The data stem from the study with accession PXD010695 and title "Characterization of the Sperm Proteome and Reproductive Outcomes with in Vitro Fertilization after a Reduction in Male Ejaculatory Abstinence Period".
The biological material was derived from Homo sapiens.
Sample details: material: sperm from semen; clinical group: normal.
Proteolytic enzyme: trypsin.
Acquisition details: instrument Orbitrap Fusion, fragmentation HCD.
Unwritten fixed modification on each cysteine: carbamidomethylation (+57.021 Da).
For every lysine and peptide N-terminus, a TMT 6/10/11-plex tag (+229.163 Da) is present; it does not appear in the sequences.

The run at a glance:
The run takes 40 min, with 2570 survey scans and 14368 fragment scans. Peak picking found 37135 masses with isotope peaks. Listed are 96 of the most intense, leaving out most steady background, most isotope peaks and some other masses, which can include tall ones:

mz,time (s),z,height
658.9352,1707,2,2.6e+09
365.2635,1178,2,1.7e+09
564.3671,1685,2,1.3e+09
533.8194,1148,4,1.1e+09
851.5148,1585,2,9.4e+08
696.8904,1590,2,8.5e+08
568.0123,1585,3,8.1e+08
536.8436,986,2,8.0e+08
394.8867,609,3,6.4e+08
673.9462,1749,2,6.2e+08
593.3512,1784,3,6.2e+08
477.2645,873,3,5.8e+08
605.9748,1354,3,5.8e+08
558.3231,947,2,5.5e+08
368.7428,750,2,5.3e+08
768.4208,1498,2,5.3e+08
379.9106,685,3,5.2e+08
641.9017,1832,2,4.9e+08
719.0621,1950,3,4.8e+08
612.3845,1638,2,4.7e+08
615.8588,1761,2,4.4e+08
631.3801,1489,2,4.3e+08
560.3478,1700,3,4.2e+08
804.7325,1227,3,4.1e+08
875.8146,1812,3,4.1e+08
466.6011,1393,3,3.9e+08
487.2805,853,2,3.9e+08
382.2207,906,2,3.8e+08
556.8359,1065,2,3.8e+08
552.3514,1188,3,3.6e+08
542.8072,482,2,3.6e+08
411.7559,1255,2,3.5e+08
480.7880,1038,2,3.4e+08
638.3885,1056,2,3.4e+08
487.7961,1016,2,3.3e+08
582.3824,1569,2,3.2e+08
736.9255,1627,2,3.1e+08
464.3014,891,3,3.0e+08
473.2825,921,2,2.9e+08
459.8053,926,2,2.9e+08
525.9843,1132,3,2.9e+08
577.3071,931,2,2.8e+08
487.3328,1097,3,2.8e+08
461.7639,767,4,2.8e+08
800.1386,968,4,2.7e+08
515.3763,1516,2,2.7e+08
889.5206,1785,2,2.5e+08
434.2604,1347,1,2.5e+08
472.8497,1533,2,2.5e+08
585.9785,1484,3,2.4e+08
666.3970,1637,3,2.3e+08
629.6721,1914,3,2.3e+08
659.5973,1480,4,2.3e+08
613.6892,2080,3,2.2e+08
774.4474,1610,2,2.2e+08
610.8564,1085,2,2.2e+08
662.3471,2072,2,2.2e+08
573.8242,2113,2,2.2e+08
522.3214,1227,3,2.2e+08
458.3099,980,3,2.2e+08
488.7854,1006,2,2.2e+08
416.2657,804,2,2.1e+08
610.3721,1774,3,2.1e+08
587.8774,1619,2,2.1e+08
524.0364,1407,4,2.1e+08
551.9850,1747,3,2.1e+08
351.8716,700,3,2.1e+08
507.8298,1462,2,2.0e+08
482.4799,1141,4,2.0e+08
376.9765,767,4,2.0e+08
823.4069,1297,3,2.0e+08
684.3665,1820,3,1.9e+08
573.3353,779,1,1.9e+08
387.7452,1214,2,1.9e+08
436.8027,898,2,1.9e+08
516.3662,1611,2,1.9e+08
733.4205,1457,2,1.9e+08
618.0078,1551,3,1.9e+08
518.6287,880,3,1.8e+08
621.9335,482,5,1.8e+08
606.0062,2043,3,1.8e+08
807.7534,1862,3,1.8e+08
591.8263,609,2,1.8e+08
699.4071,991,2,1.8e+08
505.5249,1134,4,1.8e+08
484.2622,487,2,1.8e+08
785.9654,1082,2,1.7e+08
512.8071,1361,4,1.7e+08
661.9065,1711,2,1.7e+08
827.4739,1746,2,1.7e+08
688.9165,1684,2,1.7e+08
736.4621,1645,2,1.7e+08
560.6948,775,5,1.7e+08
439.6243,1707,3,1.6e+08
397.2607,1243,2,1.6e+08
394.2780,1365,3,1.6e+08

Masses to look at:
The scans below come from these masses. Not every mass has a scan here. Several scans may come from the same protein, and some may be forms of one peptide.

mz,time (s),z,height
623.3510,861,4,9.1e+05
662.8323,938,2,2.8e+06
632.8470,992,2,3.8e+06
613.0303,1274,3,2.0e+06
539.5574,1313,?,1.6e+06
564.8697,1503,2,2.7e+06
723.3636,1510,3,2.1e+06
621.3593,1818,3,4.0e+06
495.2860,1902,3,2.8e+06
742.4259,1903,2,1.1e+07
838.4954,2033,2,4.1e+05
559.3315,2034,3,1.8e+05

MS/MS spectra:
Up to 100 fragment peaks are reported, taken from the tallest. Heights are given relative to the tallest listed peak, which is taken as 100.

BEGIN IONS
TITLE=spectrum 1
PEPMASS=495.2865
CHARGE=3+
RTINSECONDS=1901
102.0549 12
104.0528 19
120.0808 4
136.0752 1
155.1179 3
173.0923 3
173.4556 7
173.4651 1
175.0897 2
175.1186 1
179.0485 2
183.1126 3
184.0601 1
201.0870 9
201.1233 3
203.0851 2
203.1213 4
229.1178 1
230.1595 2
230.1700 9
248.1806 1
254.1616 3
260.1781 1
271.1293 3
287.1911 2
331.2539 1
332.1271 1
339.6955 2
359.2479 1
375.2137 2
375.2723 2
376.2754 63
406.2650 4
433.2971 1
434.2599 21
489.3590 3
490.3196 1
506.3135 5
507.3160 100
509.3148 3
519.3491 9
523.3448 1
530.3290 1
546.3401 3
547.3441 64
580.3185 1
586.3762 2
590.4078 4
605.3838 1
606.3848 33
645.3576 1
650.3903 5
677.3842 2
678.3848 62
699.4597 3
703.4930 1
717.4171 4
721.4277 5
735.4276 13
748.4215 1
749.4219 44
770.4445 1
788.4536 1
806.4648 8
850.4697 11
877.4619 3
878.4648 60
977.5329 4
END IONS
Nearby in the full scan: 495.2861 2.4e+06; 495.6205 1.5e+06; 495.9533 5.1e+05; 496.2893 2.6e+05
Sequence: GFIMAEVMK
Probability correct: 99%
Fragment matches:
| m/z | ion |
|---|---|
| 102.0549 | imm E |
| 104.0528 | imm M |
| 120.0808 | imm F |
| 173.0923 | int(AE-CO) |
| 175.0897 | int(MA-CO) |
| 201.0870 | int(AE) |
| 201.1233 | int(EV-CO) |
| 203.0851 | int(MA) |
| 229.1178 | int(EV) |
| 230.1700 | intact tag |
| 254.1616 | y2 2+ |
| 287.1911 | b1 |
| 332.1271 | int(MAE) |
| 359.2479 | y1-NH3 |
| 376.2754 | y1 |
| 406.2650 | a2 |
| 434.2599 | b2 |
| 507.3160 | y2 |
| 519.3491 | a3 |
| 547.3441 | b3 |
| 606.3848 | y3 |
| 650.3903 | a4 |
| 678.3848 | b4 |
| 717.4171 | y4-H2O |
| 721.4277 | a5 |
| 735.4276 | y4 |
| 749.4219 | b5 |
| 788.4536 | y5-H2O |
| 806.4648 | y5 |
| 850.4697 | a6 |
| 878.4648 | b6 |
| 977.5329 | b7 |

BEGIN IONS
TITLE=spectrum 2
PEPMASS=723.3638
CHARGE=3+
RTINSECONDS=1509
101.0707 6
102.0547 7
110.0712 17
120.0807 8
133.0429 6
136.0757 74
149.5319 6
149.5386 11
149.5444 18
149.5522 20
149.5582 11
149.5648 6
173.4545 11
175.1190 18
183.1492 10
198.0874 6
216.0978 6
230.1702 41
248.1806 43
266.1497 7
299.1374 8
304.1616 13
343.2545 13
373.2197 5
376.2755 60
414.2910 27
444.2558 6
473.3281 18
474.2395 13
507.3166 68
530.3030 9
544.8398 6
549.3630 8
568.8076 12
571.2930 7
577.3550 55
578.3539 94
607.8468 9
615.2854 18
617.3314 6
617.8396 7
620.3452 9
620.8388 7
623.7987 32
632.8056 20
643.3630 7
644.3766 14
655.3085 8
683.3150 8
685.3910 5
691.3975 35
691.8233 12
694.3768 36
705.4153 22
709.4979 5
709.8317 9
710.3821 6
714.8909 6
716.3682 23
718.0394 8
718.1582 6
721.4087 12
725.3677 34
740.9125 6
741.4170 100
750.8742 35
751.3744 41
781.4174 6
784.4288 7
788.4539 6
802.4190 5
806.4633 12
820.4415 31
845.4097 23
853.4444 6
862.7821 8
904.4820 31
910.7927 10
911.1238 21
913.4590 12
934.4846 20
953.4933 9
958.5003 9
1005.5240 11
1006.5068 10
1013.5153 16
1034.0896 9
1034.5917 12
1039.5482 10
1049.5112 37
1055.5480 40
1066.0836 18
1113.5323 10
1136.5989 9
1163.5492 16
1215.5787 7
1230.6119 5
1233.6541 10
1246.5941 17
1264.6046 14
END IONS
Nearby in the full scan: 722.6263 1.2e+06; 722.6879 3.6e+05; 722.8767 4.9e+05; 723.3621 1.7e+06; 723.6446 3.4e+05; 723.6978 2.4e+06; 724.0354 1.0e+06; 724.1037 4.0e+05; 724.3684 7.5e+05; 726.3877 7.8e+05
Sequence: LAYNENDNTYYAMK
Probability correct: 99%
Fragment matches:
| m/z | ion |
|---|---|
| 102.0547 | imm E |
| 136.0757 | imm Y |
| 198.0874 | int(NT-H2O) |
| 216.0978 | int(NT) |
| 230.1702 | intact tag |
| 343.2545 | b1 |
| 376.2755 | y1 |
| 414.2910 | b2 |
| 507.3166 | y2 |
| 549.3630 | a3 |
| 577.3550 | b3 |
| 578.3539 | y3 |
| 691.3975 | b4 |
| 741.4170 | y4 |
| 820.4415 | b5 |
| 904.4820 | y5 |
| 934.4846 | b6 |
| 1005.5240 | y6 |
| 1049.5112 | b7 |
| 1163.5492 | b8 |
| 1246.5941 | b9-H2O |
| 1264.6046 | b9 |

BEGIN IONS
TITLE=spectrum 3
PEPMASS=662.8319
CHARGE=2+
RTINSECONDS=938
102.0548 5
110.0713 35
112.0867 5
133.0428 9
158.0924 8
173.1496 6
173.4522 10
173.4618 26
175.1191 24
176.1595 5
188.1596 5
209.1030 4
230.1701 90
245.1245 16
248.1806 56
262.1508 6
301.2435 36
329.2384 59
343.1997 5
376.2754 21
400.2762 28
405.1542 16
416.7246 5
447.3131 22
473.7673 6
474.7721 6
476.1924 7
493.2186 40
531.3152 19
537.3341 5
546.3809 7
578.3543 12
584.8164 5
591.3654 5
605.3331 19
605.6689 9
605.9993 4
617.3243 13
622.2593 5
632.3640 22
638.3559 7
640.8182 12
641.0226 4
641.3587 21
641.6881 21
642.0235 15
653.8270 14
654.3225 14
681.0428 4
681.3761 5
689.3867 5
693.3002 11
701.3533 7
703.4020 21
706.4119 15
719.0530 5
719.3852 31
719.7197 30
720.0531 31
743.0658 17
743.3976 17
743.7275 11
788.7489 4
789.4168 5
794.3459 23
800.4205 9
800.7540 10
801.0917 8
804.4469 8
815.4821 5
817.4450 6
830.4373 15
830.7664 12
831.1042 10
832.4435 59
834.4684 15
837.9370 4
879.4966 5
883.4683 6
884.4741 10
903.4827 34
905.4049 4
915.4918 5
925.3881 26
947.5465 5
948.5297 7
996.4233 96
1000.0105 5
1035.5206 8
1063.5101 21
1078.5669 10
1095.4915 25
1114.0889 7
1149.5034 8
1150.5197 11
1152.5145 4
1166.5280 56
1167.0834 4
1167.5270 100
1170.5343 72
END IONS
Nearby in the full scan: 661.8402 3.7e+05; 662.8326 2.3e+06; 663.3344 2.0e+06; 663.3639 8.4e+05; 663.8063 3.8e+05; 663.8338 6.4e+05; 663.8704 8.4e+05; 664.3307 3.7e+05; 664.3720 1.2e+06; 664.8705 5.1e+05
Sequence: VAMTAEACSR
Probability correct: 99%
Fragment matches:
| m/z | ion |
|---|---|
| 102.0548 | imm E |
| 112.0867 | imm R-NH3 |
| 133.0428 | imm C(cam) |
| 158.0924 | y1-NH3 |
| 175.1191 | y1 |
| 230.1701 | intact tag |
| 245.1245 | y2-NH3 |
| 262.1508 | y2 |
| 301.2435 | a1 |
| 329.2384 | b1 |
| 400.2762 | b2 |
| 405.1542 | y3-NH3 |
| 476.1924 | y4-NH3 |
| 493.2186 | y4 |
| 531.3152 | b3 |
| 622.2593 | y5 |
| 632.3640 | b4 |
| 653.8270 | parent-H2O 2+ |
| 654.3225 | parent-NH3 2+ |
| 693.3002 | y6 |
| 703.4020 | b5 |
| 794.3459 | y7 |
| 804.4469 | a6 |
| 832.4435 | b6 |
| 903.4827 | b7 |
| 925.3881 | y8 |
| 996.4233 | y9 |
| 1035.5206 | a8 |
| 1063.5101 | b8 |

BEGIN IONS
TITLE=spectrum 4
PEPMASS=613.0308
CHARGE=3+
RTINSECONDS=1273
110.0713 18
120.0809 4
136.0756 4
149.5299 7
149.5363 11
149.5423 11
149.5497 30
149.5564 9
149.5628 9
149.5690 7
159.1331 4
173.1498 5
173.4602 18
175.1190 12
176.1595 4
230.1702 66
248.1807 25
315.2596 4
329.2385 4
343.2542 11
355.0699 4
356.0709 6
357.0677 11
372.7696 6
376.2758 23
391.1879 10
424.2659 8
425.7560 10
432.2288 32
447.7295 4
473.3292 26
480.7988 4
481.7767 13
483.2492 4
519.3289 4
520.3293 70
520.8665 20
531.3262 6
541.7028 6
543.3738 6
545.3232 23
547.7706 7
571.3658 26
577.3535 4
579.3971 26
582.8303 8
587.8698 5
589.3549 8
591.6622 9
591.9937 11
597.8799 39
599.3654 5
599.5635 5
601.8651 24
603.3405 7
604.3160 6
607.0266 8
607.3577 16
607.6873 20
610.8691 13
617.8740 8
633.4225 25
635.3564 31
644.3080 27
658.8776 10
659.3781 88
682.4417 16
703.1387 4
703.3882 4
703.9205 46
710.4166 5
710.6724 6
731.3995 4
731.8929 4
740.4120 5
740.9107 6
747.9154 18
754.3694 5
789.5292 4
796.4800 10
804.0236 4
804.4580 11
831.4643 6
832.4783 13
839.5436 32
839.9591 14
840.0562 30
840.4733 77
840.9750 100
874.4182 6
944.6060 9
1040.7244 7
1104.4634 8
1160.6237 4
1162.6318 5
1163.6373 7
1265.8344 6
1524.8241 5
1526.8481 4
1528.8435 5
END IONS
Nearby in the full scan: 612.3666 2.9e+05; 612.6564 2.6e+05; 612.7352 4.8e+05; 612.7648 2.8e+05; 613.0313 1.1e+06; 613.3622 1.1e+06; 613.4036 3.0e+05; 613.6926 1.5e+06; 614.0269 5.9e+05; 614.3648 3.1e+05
Sequence: LMEKEIN(+0.98)GSK
Probability correct: 99%
Fragment matches:
| m/z | ion |
|---|---|
| 230.1702 | intact tag |
| 315.2596 | a1 |
| 343.2542 | b1 |
| 376.2758 | y1 |
| 480.7988 | b4 2+ |
| 520.3293 | y3 |
| 545.3232 | b5 2+ |
| 601.8651 | b6 2+ |
| 603.3405 | b3 |
| 607.0266 | parent-H2O 3+ |
| 607.3577 | parent-NH3 3+ |
| 607.6873 | parent-NH3 3+ M+1 |
| 617.8740 | y7 2+ |
| 635.3564 | y4 |
| 659.3781 | b7 2+ |
| 731.3995 | b9 2+ |
| 747.9154 | y9 2+ |

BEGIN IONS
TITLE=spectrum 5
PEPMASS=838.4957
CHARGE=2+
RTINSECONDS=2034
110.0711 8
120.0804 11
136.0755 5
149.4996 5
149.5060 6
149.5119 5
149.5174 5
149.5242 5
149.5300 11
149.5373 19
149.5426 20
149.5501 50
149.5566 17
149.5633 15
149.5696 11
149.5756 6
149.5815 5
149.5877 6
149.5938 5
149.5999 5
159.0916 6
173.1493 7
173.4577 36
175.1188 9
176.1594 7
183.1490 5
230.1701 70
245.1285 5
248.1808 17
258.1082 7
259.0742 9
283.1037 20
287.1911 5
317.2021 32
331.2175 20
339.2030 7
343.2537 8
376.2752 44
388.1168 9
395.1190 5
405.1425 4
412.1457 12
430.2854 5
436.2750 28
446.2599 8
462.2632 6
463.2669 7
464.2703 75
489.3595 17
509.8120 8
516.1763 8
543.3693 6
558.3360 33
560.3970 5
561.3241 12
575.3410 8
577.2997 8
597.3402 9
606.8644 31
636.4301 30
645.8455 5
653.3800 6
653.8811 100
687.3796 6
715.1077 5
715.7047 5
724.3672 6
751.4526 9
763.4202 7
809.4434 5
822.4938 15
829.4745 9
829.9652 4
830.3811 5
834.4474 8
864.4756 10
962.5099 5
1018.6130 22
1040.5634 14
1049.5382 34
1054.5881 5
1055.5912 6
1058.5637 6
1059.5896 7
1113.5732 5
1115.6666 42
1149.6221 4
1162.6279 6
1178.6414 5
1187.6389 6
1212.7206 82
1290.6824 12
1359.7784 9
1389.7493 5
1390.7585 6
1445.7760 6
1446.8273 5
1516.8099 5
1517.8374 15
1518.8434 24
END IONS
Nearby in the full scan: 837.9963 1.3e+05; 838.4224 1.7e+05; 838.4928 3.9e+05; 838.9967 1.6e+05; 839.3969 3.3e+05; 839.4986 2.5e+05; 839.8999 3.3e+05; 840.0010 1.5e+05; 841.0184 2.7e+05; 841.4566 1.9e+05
Sequence: SFPPPVADFIK
Probability correct: 99%
Fragment matches:
| m/z | ion |
|---|---|
| 120.0804 | imm F |
| 230.1701 | intact tag |
| 317.2021 | b1 |
| 376.2752 | y1 |
| 436.2750 | a2 |
| 446.2599 | b2-H2O |
| 464.2703 | b2 |
| 489.3595 | y2 |
| 509.8120 | y7 2+ |
| 558.3360 | y8 2+ |
| 561.3241 | b3 |
| 577.2997 | int(PPPVAD) |
| 606.8644 | y9 2+ |
| 636.4301 | y3 |
| 751.4526 | y4 |
| 822.4938 | y5 |
| 1018.6130 | y7 |
| 1040.5634 | b8 |
| 1115.6666 | y8 |
| 1187.6389 | b9 |
| 1212.7206 | y9 |
| 1359.7784 | y10 |

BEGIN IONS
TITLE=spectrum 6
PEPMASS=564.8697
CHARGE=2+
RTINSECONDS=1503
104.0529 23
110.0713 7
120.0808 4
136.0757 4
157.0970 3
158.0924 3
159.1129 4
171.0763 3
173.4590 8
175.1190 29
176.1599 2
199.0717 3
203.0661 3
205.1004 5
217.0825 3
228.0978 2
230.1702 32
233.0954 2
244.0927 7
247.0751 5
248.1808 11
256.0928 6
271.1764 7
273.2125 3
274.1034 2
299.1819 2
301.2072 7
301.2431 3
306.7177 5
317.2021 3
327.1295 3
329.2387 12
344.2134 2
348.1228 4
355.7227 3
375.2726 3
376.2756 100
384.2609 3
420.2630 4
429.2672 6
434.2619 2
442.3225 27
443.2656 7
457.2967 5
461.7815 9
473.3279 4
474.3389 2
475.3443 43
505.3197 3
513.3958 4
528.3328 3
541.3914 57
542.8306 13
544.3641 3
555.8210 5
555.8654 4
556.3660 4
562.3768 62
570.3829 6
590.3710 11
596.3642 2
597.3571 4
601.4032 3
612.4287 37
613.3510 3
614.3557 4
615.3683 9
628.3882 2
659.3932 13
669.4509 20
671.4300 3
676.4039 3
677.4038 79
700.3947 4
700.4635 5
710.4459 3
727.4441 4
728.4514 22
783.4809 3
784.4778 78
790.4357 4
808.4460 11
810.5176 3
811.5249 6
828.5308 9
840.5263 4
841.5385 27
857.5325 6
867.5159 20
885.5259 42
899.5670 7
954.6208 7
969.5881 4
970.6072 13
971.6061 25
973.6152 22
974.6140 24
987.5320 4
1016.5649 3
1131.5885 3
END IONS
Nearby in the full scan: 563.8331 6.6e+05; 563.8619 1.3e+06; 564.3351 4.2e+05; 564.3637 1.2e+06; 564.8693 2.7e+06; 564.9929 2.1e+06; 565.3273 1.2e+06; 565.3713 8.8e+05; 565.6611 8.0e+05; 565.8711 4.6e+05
Sequence: AQVSLLIR
Probability correct: 90%
Fragment matches:
| m/z | ion |
|---|---|
| 158.0924 | y1-NH3 |
| 175.1190 | y1 |
| 230.1702 | intact tag |
| 271.1764 | y2-NH3 |
| 273.2125 | a1 |
| 301.2072 | b1 |
| 384.2609 | y3-NH3 |
| 429.2672 | b2 |
| 528.3328 | b3 |
| 555.8654 | parent-H2O 2+ |
| 556.3660 | parent-H2O 2+ M+1 |
| 597.3571 | b4-H2O |
| 601.4032 | y5 |
| 615.3683 | b4 |
| 700.4635 | y6 |
| 710.4459 | b5-H2O |
| 728.4514 | b5 |
| 810.5176 | y7-H2O |
| 828.5308 | y7 |
| 841.5385 | b6 |
| 954.6208 | b7 |
Looks chimeric with: VLVAGDTMDSVK (3+, m/z 564.99): y1 376.2756, b2 442.3225, y2 475.3443, b3 541.3914, y3 562.3768, b4 612.4287, b5 669.4509, y4 677.4038, b6 784.4778, y5 808.4460, b7 885.5259, b8 1016.5649, b9 1131.5885

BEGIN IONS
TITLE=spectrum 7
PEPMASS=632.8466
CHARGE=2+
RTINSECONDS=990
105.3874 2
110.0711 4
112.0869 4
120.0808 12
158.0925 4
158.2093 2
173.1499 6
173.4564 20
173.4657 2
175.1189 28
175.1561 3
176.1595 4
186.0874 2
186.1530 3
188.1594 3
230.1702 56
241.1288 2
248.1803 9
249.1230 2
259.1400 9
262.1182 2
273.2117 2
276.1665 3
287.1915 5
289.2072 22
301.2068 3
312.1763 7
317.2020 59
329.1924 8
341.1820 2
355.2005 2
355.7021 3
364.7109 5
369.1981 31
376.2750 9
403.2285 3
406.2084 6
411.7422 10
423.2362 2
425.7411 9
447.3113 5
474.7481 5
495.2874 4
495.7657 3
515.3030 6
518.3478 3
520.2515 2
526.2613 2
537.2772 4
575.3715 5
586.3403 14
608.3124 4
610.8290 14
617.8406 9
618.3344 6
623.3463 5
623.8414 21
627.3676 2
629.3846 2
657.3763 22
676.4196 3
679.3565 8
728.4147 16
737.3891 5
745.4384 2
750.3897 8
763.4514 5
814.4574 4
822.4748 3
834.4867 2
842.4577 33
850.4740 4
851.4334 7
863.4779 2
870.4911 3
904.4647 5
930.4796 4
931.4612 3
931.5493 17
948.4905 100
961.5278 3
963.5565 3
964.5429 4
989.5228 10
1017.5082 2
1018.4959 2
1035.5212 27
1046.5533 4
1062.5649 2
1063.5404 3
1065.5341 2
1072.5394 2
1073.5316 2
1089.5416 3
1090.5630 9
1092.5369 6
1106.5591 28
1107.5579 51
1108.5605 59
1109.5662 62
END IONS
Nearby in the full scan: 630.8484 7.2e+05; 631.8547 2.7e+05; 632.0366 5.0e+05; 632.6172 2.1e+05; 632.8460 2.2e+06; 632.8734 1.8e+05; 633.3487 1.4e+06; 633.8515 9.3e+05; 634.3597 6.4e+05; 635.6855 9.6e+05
Sequence: SPTAAANFTR
Probability correct: 99%
Fragment matches:
| m/z | ion |
|---|---|
| 112.0869 | imm R-NH3 |
| 120.0808 | imm F |
| 158.0925 | y1-NH3 |
| 175.1189 | y1 |
| 186.0874 | int(AN) |
| 230.1702 | intact tag |
| 249.1230 | int(FT) |
| 259.1400 | y2-NH3 |
| 262.1182 | int(NF) |
| 276.1665 | y2 |
| 289.2072 | a1 |
| 317.2020 | b1 |
| 341.1820 | int(PTAA) |
| 406.2084 | y3-NH3 |
| 423.2362 | y3 |
| 474.7481 | y9 2+ |
| 515.3030 | b3 |
| 520.2515 | y4-NH3 |
| 526.2613 | int(PTAAAN) |
| 537.2772 | y4 |
| 586.3403 | b4 |
| 608.3124 | y5 |
| 623.8414 | parent-H2O 2+ |
| 629.3846 | a5 |
| 657.3763 | b5 |
| 679.3565 | y6 |
| 728.4147 | b6 |
| 750.3897 | y7 |
| 814.4574 | a7 |
| 842.4577 | b7 |
| 851.4334 | y8 |
| 930.4796 | y9-H2O |
| 931.4612 | y9-NH3 |
| 948.4905 | y9 |
| 961.5278 | a8 |
| 989.5228 | b8 |
| 1090.5630 | b9 |

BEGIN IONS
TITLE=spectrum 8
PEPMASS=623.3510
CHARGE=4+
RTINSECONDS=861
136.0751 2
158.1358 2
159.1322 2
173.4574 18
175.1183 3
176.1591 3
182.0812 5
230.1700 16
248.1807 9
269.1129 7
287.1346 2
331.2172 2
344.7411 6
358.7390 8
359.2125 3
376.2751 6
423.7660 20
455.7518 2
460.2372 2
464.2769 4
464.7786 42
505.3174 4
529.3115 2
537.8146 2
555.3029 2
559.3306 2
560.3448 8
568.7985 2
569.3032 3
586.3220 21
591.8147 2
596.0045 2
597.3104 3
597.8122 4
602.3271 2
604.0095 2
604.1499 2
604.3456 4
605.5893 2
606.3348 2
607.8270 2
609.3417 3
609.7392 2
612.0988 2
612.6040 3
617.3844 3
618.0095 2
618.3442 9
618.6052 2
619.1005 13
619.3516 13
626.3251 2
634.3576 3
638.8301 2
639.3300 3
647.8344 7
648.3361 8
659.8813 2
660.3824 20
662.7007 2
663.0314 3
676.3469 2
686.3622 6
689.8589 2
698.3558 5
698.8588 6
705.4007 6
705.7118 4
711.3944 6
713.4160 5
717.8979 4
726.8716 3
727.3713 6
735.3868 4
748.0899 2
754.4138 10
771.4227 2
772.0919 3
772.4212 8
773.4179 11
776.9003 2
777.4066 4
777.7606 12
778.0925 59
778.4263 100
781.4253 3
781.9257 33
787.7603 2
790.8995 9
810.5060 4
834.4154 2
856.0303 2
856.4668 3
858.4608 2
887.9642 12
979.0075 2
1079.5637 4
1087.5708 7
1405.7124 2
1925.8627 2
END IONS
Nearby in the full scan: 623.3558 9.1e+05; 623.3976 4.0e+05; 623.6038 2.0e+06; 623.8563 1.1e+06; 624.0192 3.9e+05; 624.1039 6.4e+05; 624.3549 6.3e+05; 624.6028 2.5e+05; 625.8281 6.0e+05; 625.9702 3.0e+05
Sequence: EKPDQDAEGKAEEK
Probability correct: 99%
Fragment matches:
| m/z | ion |
|---|---|
| 230.1700 | intact tag |
| 331.2172 | a1 |
| 358.7390 | b2 2+ |
| 359.2125 | b1 |
| 376.2751 | y1 |
| 464.7786 | b4 2+ |
| 505.3174 | y2 |
| 560.3448 | y6 2+ |
| 586.3220 | b6 2+ |
| 596.0045 | b10 3+ |
| 619.1005 | parent-NH3 4+ |
| 619.3516 | parent-NH3 4+ M+1 |
| 634.3576 | y3 |
| 660.3824 | y8 2+ |
| 662.7007 | b12 3+ |
| 663.0314 | b12 3+ M+1 |
| 686.3622 | b8 2+ |
| 705.4007 | y4 |
| 705.7118 | b13 3+ |
| 711.3944 | y13 3+ |
| 717.8979 | y9 2+ |
| 773.4179 | y10-NH3 2+ |
| 781.9257 | y10 2+ |
| 887.9642 | y12 2+ |

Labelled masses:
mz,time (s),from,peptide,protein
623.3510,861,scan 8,EKPDQDAEGKAEEK,BASP1
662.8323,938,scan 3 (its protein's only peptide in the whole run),VAMTAEACSR,TRAF2 (rests on one peptide)
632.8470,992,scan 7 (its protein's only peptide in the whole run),SPTAAANFTR,PSMB2 (rests on one peptide)
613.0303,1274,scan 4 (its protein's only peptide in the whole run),LMEKEIN(+0.98)GSK,ATL3 (rests on one peptide)
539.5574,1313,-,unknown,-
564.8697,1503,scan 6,AQVSLLIR,PHB2
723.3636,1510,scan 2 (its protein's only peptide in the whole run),LAYNENDNTYYAMK,CAMKK2 (rests on one peptide)
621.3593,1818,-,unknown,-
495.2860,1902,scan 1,GFIMAEVMK,OLA1
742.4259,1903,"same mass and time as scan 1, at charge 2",GFIMAEVMK,OLA1
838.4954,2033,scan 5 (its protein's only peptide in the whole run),SFPPPVADFIK,TNPO2 (rests on one peptide)
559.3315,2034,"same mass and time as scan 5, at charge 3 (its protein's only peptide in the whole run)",SFPPPVADFIK,TNPO2 (rests on one peptide)